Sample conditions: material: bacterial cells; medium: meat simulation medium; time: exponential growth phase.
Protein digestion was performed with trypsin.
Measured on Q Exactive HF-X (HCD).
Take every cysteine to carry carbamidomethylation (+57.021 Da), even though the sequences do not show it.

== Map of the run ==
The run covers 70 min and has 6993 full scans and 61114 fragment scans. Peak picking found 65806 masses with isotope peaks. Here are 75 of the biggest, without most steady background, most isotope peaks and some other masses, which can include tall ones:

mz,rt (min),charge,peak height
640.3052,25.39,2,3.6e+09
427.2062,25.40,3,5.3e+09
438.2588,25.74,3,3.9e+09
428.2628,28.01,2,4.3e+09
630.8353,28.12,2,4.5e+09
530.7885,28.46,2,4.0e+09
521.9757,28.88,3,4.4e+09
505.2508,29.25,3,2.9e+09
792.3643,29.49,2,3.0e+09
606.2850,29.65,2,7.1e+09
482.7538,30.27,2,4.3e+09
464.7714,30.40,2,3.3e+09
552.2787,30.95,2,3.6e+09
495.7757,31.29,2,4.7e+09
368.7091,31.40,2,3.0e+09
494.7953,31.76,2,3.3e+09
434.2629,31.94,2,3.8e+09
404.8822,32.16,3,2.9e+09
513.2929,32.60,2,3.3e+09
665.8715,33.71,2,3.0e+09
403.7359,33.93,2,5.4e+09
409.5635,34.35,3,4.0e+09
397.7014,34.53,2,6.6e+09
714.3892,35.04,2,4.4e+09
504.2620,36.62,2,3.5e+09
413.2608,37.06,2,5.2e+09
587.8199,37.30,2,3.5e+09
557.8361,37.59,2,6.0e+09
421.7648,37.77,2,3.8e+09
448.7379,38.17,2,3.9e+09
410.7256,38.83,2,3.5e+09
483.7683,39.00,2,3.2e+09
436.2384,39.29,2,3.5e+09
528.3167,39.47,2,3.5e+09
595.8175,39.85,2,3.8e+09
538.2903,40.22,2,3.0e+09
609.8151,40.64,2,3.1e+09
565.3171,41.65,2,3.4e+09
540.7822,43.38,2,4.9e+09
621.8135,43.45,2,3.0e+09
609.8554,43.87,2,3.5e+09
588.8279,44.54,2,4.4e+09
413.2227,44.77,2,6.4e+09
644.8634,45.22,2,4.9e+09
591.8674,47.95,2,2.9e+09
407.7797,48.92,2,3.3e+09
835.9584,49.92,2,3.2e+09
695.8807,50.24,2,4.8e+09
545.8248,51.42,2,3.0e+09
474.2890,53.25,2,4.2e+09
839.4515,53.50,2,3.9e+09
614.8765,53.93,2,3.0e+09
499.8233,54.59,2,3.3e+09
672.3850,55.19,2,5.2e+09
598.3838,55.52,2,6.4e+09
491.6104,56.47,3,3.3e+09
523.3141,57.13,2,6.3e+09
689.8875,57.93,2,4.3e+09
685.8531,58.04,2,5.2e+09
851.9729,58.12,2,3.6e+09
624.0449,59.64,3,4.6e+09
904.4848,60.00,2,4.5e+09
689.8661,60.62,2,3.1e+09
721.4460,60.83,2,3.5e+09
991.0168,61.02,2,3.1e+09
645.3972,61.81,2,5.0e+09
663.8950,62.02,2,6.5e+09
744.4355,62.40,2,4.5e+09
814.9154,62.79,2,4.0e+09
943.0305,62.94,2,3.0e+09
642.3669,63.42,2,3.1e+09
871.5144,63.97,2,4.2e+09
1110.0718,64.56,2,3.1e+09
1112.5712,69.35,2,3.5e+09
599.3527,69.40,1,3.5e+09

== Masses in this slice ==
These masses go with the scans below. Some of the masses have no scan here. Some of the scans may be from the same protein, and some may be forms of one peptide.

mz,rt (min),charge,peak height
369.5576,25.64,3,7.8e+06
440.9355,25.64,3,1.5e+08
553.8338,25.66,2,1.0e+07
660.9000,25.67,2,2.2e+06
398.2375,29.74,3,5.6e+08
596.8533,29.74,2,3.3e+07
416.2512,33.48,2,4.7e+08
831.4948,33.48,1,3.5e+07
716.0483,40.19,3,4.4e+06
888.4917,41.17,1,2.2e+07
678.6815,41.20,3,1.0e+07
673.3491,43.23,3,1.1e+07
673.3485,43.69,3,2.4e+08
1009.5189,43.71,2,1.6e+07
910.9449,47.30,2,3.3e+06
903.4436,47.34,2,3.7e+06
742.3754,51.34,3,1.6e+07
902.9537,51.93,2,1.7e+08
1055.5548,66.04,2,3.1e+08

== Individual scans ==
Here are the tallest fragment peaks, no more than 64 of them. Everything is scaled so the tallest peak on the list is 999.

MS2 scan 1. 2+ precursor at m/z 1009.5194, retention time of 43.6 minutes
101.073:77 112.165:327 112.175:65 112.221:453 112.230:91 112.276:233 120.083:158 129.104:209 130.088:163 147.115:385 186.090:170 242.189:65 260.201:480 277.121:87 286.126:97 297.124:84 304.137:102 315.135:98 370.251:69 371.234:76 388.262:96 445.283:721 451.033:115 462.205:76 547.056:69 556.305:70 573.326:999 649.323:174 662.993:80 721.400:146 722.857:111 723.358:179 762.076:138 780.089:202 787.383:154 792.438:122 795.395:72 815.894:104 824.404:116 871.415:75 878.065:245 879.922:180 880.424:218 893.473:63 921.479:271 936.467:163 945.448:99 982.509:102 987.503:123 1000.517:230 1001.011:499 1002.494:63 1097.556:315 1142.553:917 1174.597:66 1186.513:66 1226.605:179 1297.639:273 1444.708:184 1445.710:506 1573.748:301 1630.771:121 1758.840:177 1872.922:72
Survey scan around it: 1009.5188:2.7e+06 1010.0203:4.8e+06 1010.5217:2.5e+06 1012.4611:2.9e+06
Assignment: MTALRPPTNDEAFEGQIK 99%
Interpreted peaks: {"imm Q": 101.073, "imm F": 120.083, "y1-H2O": 129.104, "y1-NH3": 130.088, "y1": 147.115, "int GQ": 186.090, "y2-H2O": 242.189, "y2": 260.201, "int FE": 277.121, "b3-H2O": 286.126, "int EGQ-H2O": 297.124, "b3": 304.137, "int EGQ": 315.135, "y3-H2O": 370.251, "y3-NH3": 371.234, "y3": 388.262, "y4": 445.283, "int FEGQ": 462.205, "b5-NH3": 556.305, "b5": 573.326, "b12²⁺": 649.323, "y6": 721.400, "b13²⁺": 722.857, "y13²⁺": 723.358, "b14²⁺": 787.383, "y7": 792.438, "b15²⁺": 815.894, "b16-NH3²⁺": 871.415, "b16²⁺": 879.922, "b16²⁺ M+1": 880.424, "y16²⁺": 893.473, "y8": 921.479, "b17²⁺": 936.467, "precursor-H2O²⁺": 1000.517, "precursor-NH3²⁺": 1001.011, "b10": 1097.556, "b11": 1226.605, "b12": 1297.639, "b13": 1444.708, "y13": 1445.710, "b14": 1573.748, "b15": 1630.771, "b16": 1758.840}

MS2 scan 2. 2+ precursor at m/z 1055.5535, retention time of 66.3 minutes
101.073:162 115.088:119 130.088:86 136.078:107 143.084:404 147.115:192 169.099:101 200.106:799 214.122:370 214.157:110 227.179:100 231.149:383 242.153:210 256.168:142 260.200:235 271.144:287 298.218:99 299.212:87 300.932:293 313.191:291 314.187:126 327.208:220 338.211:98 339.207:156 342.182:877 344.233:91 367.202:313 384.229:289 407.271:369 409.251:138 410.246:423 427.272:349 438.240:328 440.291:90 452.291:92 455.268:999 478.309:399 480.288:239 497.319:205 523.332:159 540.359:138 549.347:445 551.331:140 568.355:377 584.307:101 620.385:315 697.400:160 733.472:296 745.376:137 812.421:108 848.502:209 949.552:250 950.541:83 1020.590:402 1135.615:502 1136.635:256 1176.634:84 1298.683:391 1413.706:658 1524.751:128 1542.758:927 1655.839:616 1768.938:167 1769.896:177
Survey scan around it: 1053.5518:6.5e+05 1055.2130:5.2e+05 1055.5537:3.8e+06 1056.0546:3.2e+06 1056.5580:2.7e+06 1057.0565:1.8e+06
Assignment: AAAQLLEDYDATDLAAAFLK 99%
Interpreted peaks: {"imm Q": 101.073, "a2": 115.088, "y1-NH3": 130.088, "imm Y": 136.078, "b2": 143.084, "y1": 147.115, "int AQ": 200.106, "b3": 214.122, "int QL-CO": 214.157, "int LL": 227.179, "int QL": 242.153, "int LAA": 256.168, "y2": 260.200, "int AAQ": 271.144, "int AQL": 313.191, "a4": 314.187, "int LAAA": 327.208, "b4": 342.182, "int AAQL": 384.229, "y3": 407.271, "a5": 427.272, "b5-NH3": 438.240, "b5": 455.268, "y4": 478.309, "a6": 540.359, "y5": 549.347, "b6-NH3": 551.331, "b6": 568.355, "y6": 620.385, "b7": 697.400, "y7": 733.472, "b8": 812.421, "y8": 848.502, "y9": 949.552, "y10": 1020.590, "y11": 1135.615, "y12": 1298.683, "y13": 1413.706, "y14-H2O": 1524.751, "y14": 1542.758, "y15": 1655.839, "y16": 1768.938}

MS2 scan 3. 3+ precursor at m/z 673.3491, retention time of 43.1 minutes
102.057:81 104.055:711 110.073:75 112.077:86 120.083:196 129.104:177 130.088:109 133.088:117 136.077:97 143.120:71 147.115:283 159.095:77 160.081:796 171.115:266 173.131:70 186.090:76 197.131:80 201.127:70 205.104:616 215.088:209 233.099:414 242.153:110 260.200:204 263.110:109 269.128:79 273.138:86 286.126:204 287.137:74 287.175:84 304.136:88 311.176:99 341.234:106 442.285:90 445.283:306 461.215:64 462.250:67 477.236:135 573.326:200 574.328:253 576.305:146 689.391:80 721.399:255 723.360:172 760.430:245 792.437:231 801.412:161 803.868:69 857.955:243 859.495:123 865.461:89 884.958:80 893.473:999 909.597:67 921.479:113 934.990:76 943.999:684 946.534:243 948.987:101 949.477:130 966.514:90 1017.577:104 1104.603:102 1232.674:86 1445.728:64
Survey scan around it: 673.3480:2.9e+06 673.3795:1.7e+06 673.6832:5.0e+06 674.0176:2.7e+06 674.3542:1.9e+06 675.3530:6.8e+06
The same neutral mass as scan 1, at another charge. Recurring here: scan 1's y1, y2, y4, y6, y7, y8, y13²⁺ and y16²⁺.
Assignment: MTALRPPTNDEAFEGQIK 99%
Interpreted peaks: {"imm E": 102.057, "imm M": 104.055, "imm F": 120.083, "y1-H2O": 129.104, "y1-NH3": 130.088, "y1": 147.115, "int GQ": 186.090, "a2": 205.104, "b2-H2O": 215.088, "b2": 233.099, "int QI": 242.153, "y2": 260.200, "b3-H2O": 286.126, "b3": 304.136, "int ALR": 341.234, "int TALR": 442.285, "y4": 445.283, "b5": 573.326, "y5": 574.328, "y6": 721.399, "y13²⁺": 723.360, "y7": 792.437, "y14²⁺": 801.412, "y15²⁺": 857.955, "y16-NH3²⁺": 884.958, "y16²⁺": 893.473, "y8": 921.479, "y17-H2O²⁺": 934.990, "y17²⁺": 943.999}

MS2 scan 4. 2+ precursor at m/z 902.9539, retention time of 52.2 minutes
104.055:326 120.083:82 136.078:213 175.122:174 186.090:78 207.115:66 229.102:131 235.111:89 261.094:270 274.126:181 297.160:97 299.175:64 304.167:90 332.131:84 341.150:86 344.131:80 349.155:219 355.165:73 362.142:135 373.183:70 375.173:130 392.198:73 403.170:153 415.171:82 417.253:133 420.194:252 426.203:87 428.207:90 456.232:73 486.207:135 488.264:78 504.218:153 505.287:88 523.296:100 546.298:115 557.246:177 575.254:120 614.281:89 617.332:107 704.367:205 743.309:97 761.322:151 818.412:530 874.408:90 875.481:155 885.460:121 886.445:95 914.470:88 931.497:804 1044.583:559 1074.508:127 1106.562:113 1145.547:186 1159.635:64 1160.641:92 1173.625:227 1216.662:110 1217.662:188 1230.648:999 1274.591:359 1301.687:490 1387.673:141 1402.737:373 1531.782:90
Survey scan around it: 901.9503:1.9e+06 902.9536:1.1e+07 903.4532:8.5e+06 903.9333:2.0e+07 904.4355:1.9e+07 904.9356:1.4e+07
Assignment: AAMETAGEIINSAELER 99%
Interpreted peaks: {"imm M": 104.055, "y1": 175.122, "int ME": 261.094, "b3": 274.126, "y2": 304.167, "int AME": 332.131, "int MET-H2O": 344.131, "int MET": 362.142, "a4": 375.173, "b4": 403.170, "y3": 417.253, "b5-H2O": 486.207, "b5": 504.218, "y4": 546.298, "b6-H2O": 557.246, "b6": 575.254, "y5": 617.332, "y6": 704.367, "b8-H2O": 743.309, "b8": 761.322, "y7": 818.412, "b9": 874.408, "y8-NH3": 914.470, "y8": 931.497, "y9": 1044.583, "y10": 1173.625, "y11": 1230.648, "y12": 1301.687, "y13": 1402.737, "y14": 1531.782}
Probable second peptide in the scan: YANAIEACDYIQTFK [z=2] - b2 235.111, b3 349.155, b4 420.194, y4 523.296, y8 1074.508, y9 1145.547, y10 1274.591, y11 1387.673

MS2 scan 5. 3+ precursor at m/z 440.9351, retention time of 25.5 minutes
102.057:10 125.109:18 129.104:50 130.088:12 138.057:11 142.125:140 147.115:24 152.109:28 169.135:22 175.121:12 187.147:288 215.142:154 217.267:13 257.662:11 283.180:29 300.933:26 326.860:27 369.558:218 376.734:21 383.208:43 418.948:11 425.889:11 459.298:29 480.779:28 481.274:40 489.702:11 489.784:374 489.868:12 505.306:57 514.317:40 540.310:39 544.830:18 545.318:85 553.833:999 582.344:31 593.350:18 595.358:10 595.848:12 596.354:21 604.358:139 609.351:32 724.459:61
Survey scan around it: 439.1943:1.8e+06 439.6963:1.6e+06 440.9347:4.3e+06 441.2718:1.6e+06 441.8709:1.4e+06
Assignment: ITPERPLPNRK 98%
Interpreted peaks: {"imm E": 102.057, "y1-H2O": 129.104, "y1-NH3": 130.088, "y1": 147.115, "a2": 187.147, "b2": 215.142, "y4²⁺": 257.662, "y9³⁺": 369.558, "int PER": 383.208, "y8²⁺": 505.306, "y4": 514.317, "y9-H2O²⁺": 544.830, "y9-NH3²⁺": 545.318, "y9²⁺": 553.833, "int PERPL": 593.350, "y10-H2O²⁺": 595.358, "y10-NH3²⁺": 595.848, "y10²⁺": 604.358, "y6": 724.459}

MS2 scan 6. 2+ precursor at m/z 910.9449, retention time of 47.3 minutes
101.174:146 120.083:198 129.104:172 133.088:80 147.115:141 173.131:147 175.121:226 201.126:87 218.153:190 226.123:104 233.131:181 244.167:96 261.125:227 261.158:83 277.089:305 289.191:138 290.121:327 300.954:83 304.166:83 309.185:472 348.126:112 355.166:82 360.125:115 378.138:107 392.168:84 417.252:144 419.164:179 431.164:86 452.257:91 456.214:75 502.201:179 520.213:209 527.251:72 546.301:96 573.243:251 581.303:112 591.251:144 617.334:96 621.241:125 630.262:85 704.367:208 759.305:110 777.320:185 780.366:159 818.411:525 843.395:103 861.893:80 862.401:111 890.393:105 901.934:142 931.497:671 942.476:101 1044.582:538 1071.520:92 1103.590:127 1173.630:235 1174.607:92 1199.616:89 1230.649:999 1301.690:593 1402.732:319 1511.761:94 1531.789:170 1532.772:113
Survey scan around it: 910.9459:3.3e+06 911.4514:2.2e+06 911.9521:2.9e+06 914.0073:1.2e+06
Against scan 4, the neutral mass is about 15.98 Da heavier. The peaks in common include scan 4's y7, y8, y9, y10, y11, y12, y13 and y14. Shifted by that mass: that scan's b5 to 520.213, b8 to 777.320.
Assignment: AAM(ox)ETAGEIINSAELER 90%
Interpreted peaks: {"y1": 175.121, "b3-CH4SO": 226.123, "int M(ox)E": 277.089, "b3": 290.121, "y2": 304.166, "int AM(ox)E": 348.126, "b4-CH4SO": 355.166, "int M(ox)ET-H2O": 360.125, "int M(ox)ET": 378.138, "y3": 417.252, "b4": 419.164, "b5-CH4SO": 456.214, "b5-H2O": 502.201, "b5": 520.213, "b6-CH4SO": 527.251, "y4": 546.301, "b6-H2O": 573.243, "b6": 591.251, "y5": 617.334, "b7-H2O": 630.262, "y6": 704.367, "b8-H2O": 759.305, "b8": 777.320, "y7": 818.411, "y8": 931.497, "y9": 1044.582, "y10": 1173.630, "y11": 1230.649, "y12": 1301.690, "y13": 1402.732, "y14": 1531.789}

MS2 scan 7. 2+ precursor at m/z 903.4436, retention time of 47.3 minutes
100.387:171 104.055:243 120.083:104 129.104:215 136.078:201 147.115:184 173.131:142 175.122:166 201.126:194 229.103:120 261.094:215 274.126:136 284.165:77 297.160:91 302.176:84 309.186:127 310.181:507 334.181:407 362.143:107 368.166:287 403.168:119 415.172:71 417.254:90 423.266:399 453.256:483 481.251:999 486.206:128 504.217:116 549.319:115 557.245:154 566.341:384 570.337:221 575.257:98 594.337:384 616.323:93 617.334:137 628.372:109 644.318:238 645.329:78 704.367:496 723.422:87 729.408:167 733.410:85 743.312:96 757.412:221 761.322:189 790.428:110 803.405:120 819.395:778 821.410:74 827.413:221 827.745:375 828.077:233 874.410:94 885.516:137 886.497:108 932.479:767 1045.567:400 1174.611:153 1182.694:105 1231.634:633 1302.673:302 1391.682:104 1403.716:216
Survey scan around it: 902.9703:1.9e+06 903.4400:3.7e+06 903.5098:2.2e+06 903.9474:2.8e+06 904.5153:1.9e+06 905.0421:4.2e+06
Against scan 4, the neutral mass is about 0.98 Da heavier. Shared peaks include scan 4's b5, b6, b8, b9, y1, y3, y5 and y6. Shifted by that mass: that scan's y7 to 819.395, y8 to 932.479, y9 to 1045.567, y10 to 1174.611, y11 to 1231.634.
Assignment: AAMETAGEIIN(deam)SAELER 99%
Interpreted peaks: {"imm M": 104.055, "y1": 175.122, "b3": 274.126, "int MET": 362.143, "b4": 403.168, "y3": 417.254, "b5-H2O": 486.206, "b5": 504.217, "b6-H2O": 557.245, "b6": 575.257, "y11²⁺": 616.323, "y5": 617.334, "y6": 704.367, "b8-H2O": 743.312, "b8": 761.322, "y7": 819.395, "b9": 874.410, "y8": 932.479, "y9": 1045.567, "y10": 1174.611, "y11": 1231.634, "y12": 1302.673, "y13": 1403.716}

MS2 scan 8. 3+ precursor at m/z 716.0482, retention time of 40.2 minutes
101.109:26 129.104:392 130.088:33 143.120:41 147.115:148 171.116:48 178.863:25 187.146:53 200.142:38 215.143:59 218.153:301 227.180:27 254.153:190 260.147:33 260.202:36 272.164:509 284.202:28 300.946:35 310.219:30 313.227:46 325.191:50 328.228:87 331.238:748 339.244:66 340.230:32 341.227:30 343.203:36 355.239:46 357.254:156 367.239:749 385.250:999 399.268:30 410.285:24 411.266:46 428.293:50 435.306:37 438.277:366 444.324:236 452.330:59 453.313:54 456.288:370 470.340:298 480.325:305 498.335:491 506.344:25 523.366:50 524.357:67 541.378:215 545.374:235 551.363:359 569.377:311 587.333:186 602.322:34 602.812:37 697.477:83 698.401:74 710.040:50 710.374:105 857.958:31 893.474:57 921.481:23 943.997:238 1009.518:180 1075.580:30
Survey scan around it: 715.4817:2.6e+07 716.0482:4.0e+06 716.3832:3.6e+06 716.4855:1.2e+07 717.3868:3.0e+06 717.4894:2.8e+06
Relative to scan 3, the neutral mass is about 128.10 Da heavier. Shared peaks include that scan's y1, y2, y8, y15²⁺, y16²⁺ and y17²⁺.
Assignment: KMTALRPPTNDEAFEGQIK 90%
Interpreted peaks: {"a1": 101.109, "y1-H2O": 129.104, "y1-NH3": 130.088, "y1": 147.115, "b2": 260.147, "y2": 260.202, "precursor-H2O³⁺": 710.040, "precursor-NH3³⁺": 710.374, "y15²⁺": 857.958, "y16²⁺": 893.474, "y8": 921.481, "y17²⁺": 943.997, "y18²⁺": 1009.518}

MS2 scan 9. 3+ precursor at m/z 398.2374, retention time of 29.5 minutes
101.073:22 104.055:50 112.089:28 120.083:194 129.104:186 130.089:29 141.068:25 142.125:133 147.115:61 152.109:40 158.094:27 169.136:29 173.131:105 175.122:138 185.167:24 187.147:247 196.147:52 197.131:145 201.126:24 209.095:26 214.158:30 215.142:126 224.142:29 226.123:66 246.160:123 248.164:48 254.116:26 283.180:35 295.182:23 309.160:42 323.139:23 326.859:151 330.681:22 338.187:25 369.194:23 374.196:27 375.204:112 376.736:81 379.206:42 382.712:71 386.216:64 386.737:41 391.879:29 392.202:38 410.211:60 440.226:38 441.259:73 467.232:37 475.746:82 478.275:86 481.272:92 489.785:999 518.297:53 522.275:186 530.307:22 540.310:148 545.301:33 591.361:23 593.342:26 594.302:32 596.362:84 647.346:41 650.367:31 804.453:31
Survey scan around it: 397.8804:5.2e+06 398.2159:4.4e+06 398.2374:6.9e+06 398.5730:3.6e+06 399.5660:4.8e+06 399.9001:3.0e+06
Compared with scan 5, this peptide measures about 128.09 Da lighter. Shared peaks include scan 5's b2. Shifted by that mass, divided by the ion's charge: that scan's y4 to 386.216 (y3 here), y6 to 596.362 (y5 here), y8²⁺ to 441.259 (y7²⁺ here), y9²⁺ to 489.785 (y8²⁺ here), y9³⁺ to 326.859 (y8³⁺ here).
Assignment: ITPERPLPNR 99%
Interpreted peaks: {"imm R-NH3": 112.089, "y1-NH3": 158.094, "y1": 175.122, "a2": 187.147, "b2-H2O": 197.131, "b2": 215.142, "y8³⁺": 326.859, "y3-NH3": 369.194, "y6²⁺": 376.736, "y3": 386.216, "y7²⁺": 441.259, "y8-NH3²⁺": 481.272, "y8²⁺": 489.785, "y9²⁺": 540.310, "y5": 596.362}

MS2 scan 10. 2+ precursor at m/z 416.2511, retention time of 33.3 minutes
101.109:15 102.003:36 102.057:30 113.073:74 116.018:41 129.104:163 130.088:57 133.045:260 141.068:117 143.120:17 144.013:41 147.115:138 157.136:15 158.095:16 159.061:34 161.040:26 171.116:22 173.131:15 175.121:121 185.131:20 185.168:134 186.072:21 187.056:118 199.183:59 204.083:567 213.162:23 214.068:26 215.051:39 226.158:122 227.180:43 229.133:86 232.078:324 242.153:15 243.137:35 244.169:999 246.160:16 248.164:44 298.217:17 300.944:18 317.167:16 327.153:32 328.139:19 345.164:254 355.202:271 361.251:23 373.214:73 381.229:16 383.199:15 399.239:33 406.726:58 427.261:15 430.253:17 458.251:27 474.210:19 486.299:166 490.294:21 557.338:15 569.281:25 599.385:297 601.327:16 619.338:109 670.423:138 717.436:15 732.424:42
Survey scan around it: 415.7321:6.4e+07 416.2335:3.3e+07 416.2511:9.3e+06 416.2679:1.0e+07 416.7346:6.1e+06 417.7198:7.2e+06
Assignment: VIEELTK 90%
Interpreted peaks: {"imm K": 101.109, "imm E": 102.057, "y1-H2O": 129.104, "y1-NH3": 130.088, "y1": 147.115, "a2": 185.168, "b2": 213.162, "y2": 248.164, "y3": 361.251, "y4": 490.294, "y5-H2O": 601.327, "y5": 619.338, "y6": 732.424}
Probable second peptide in the scan: CALIEPK [z=2] - b2 232.078, y2 244.169, b3 345.164, y3 373.214, b4 458.251, y4 486.299, y5 599.385, y6 670.423

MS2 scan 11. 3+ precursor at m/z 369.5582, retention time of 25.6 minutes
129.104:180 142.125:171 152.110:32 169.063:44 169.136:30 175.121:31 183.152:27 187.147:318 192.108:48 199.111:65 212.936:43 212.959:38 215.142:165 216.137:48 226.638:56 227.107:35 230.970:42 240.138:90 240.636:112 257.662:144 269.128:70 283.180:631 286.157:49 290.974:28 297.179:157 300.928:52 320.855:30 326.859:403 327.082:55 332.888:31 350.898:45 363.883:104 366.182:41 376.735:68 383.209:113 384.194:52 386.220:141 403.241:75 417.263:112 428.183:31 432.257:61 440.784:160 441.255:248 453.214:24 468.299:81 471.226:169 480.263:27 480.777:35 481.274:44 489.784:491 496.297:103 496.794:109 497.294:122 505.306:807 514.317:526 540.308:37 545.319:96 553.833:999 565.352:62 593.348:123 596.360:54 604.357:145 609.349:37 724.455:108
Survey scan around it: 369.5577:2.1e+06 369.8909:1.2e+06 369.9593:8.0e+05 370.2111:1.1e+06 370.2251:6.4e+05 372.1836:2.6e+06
Compared with scan 5, the neutral mass is about 214.13 Da lighter. The two peak together, so the shorter may have broken off the longer in the ion source. Recurring here: that scan's y4, y4²⁺, y6 and y8²⁺.
Assignment: PERPLPNRK 99%
Interpreted peaks: {"y1-H2O": 129.104, "b3²⁺": 192.108, "a2": 199.111, "b2": 227.107, "b4²⁺": 240.636, "y4²⁺": 257.662, "b5²⁺": 297.179, "precursor-NH3³⁺": 363.883, "b3-NH3": 366.182, "b3": 383.209, "y3": 417.263, "y7²⁺": 440.784, "b4": 480.263, "b8²⁺": 480.777, "y8-H2O²⁺": 496.297, "y8-NH3²⁺": 496.794, "y4-NH3": 497.294, "y8²⁺": 505.306, "y4": 514.317, "precursor²⁺": 553.833, "a5": 565.352, "b5": 593.348, "y6": 724.455}

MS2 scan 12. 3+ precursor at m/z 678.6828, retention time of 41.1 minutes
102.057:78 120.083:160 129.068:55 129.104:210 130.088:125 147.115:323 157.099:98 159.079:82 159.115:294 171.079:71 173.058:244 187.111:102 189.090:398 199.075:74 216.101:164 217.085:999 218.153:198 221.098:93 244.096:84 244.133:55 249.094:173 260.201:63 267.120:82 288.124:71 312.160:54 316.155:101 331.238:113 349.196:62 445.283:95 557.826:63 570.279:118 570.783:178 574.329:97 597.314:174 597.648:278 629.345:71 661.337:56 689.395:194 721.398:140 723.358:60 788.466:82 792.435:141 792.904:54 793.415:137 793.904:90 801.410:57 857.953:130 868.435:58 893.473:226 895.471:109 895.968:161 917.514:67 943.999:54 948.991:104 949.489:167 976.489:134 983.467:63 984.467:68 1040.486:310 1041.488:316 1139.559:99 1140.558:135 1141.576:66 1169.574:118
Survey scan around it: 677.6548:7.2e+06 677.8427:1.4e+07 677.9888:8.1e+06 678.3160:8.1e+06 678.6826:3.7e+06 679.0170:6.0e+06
Relative to scan 3, this peptide measures about 16.00 Da heavier. The peaks in common include that scan's y5, y6, y7, y13²⁺, y14²⁺, y15²⁺, y16²⁺ and y17²⁺. Shifted by that mass: that scan's b2 to 249.094.
Assignment: M(ox)TALRPPTNDEAFEGQIK 99%
Interpreted peaks: {"imm E": 102.057, "imm F": 120.083, "y1-H2O": 129.104, "y1-NH3": 130.088, "y1": 147.115, "a2": 221.098, "b2": 249.094, "y2": 260.201, "y4": 445.283, "y5": 574.329, "y6": 721.398, "y13²⁺": 723.358, "y7": 792.435, "y14-NH3²⁺": 792.904, "y14²⁺": 801.410, "y15²⁺": 857.953, "y16²⁺": 893.473, "y17²⁺": 943.999}
Probable second peptide in the scan: SEVGDDM(ox)FQLAK [z=2] - b2 217.085, y2 218.153, b3 316.155, y3 331.238, y7 868.435, y8 983.467, y9 1040.486, y10 1139.559

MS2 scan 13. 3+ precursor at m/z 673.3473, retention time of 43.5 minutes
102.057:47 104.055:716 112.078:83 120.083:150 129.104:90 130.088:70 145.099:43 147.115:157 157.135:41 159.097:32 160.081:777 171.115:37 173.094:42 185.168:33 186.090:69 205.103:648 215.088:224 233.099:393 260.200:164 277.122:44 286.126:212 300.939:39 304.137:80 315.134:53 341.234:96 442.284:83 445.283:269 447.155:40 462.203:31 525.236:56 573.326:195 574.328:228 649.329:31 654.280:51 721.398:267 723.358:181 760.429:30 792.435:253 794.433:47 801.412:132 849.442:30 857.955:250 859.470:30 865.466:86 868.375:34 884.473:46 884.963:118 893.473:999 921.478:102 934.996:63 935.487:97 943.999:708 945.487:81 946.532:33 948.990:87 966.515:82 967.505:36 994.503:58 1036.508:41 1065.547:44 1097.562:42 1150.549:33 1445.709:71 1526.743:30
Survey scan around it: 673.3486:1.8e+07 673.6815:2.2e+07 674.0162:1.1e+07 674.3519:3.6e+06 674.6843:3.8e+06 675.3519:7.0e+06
Same neutral mass as scan 1, in a different charge state and at about the same time. Shared peaks include that scan's y2, y4, y6, y7, y8, y13, y13²⁺ and y16²⁺.
Assignment: MTALRPPTNDEAFEGQIK 99%
Interpreted peaks: {"imm E": 102.057, "imm M": 104.055, "imm F": 120.083, "y1-H2O": 129.104, "y1-NH3": 130.088, "int TA-CO": 145.099, "y1": 147.115, "int TA": 173.094, "int GQ": 186.090, "a2": 205.103, "b2-H2O": 215.088, "b2": 233.099, "y2": 260.200, "int FE": 277.122, "b3-H2O": 286.126, "b3": 304.137, "int EGQ": 315.134, "int ALR": 341.234, "int TALR": 442.284, "y4": 445.283, "int FEGQ": 462.203, "int PPTND": 525.236, "b5": 573.326, "y5": 574.328, "b12²⁺": 649.329, "int PPTNDE": 654.280, "y6": 721.398, "y13²⁺": 723.358, "y7": 792.435, "y14²⁺": 801.412, "y15-NH3²⁺": 849.442, "y15²⁺": 857.955, "y16-H2O²⁺": 884.473, "y16-NH3²⁺": 884.963, "y16²⁺": 893.473, "y8": 921.478, "y17-H2O²⁺": 934.996, "y17-NH3²⁺": 935.487, "y17²⁺": 943.999, "y9": 1036.508, "b10": 1097.562, "y10": 1150.549, "y13": 1445.709}

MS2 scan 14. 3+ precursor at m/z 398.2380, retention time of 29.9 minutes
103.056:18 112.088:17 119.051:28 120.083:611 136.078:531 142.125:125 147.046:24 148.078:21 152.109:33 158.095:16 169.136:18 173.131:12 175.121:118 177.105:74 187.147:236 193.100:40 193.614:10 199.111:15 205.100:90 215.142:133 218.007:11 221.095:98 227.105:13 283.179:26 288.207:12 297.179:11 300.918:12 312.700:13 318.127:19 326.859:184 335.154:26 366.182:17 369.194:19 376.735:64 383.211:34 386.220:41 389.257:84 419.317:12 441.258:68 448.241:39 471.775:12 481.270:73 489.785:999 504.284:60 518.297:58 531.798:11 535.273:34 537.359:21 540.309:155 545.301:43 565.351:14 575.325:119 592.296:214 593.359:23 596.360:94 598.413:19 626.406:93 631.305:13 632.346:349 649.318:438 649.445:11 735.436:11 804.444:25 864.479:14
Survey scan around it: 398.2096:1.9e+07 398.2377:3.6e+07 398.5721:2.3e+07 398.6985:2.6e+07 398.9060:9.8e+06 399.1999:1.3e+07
The same precursor as scan 9 and at about the same time. Recurring here: scan 9's y1, y3, y5, y6²⁺, y7²⁺, y8²⁺, y8³⁺ and y9²⁺.
Assignment: ITPERPLPNR 99%
Interpreted peaks: {"imm R-NH3": 112.088, "y1-NH3": 158.095, "y1": 175.121, "a2": 187.147, "y3²⁺": 193.614, "b2": 215.142, "y8³⁺": 326.859, "y3-NH3": 369.194, "y6²⁺": 376.735, "int PER": 383.211, "y3": 386.220, "y7²⁺": 441.258, "y8-NH3²⁺": 481.270, "y8²⁺": 489.785, "y9-NH3²⁺": 531.798, "y9²⁺": 540.309, "y5": 596.360, "y6-NH3": 735.436, "y7-NH3": 864.479}
Probable second peptide in the scan: YGADTLR [z=2] - b2 221.095, y2 288.207, y3 389.257, y4 504.284, y5 575.325, y6 632.346

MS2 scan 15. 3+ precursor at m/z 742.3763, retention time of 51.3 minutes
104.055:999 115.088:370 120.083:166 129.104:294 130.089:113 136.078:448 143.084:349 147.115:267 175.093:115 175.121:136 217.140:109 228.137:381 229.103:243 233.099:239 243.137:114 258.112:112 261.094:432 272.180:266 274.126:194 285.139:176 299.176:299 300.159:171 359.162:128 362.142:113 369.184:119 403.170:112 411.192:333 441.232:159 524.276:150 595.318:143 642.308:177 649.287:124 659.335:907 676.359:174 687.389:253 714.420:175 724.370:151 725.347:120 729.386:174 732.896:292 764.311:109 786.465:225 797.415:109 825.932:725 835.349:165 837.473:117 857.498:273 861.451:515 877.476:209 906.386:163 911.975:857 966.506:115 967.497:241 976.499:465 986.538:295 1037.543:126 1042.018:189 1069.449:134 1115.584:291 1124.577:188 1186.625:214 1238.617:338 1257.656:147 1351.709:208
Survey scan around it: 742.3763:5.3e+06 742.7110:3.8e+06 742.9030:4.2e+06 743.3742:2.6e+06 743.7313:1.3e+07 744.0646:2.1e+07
Against scan 4, the neutral mass is about 420.21 Da heavier. The peaks in common include scan 4's b3 and b4. Shifted by that mass: that scan's y2 to 724.370 (y5 here), y4 to 966.506 (y7 here), y5 to 1037.543 (y8 here), y6 to 1124.577 (y9 here), y7 to 1238.617 (y10 here).
Assignment: AAMETAGEIINSAELERYEK 99%
Interpreted peaks: {"imm M": 104.055, "a2": 115.088, "y1-H2O": 129.104, "y1-NH3": 130.089, "imm Y": 136.078, "b2": 143.084, "y1": 147.115, "int ME-CO": 233.099, "int EI": 243.137, "int AGE": 258.112, "int ME": 261.094, "b3": 274.126, "int GEI": 300.159, "int ETAG": 359.162, "int MET": 362.142, "b4": 403.170, "y11²⁺": 676.359, "y5": 724.370, "y12²⁺": 732.896, "y13²⁺": 797.415, "y14²⁺": 825.932, "y15²⁺": 861.451, "y16²⁺": 911.975, "y7": 966.506, "y17-H2O²⁺": 967.497, "y17²⁺": 976.499, "y8": 1037.543, "y18²⁺": 1042.018, "y9": 1124.577, "y10": 1238.617, "y11": 1351.709}
Probable second peptide in the scan: LNAAEEAVQEAAIR [z=2] - y1 175.121, b2 228.137, b3 299.176, y6 687.389, y8 857.498, y9 986.538, y10 1115.584, y11 1186.625, y12 1257.656

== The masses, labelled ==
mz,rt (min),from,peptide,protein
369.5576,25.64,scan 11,PERPLPNRK,cshA
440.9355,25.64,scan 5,ITPERPLPNRK,cshA
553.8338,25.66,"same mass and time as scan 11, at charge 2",PERPLPNRK,cshA
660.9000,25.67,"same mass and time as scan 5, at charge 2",ITPERPLPNRK,cshA
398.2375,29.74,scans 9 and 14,ITPERPLPNR,cshA
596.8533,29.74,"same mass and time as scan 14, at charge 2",ITPERPLPNR,cshA
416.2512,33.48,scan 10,VIEELTK,cshA
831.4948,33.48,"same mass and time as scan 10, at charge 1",VIEELTK,cshA
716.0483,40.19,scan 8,KMTALRPPTNDEAFEGQIK,cshA
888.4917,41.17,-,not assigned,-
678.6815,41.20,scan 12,M(ox)TALRPPTNDEAFEGQIK,cshA
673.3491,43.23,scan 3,MTALRPPTNDEAFEGQIK,cshA
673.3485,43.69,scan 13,MTALRPPTNDEAFEGQIK,cshA
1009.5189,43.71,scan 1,MTALRPPTNDEAFEGQIK,cshA
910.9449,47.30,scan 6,AAM(ox)ETAGEIINSAELER,cshA
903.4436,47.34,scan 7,AAMETAGEIIN(deam)SAELER,cshA
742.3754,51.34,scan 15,AAMETAGEIINSAELERYEK,cshA
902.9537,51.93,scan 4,AAMETAGEIINSAELER,cshA
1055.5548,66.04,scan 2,AAAQLLEDYDATDLAAAFLK,cshA

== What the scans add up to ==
- Scans 1, 2, 3, 4, 5, 6, 7, 8, 9, 10, 11, 12, 13, 14 and 15: 9 peptides of DEAD-box ATP-dependent RNA helicase CshA (cshA, A0A5F0MT66). These scans cover residues 358-364, 366-424 and 437-447 of its 544 residues.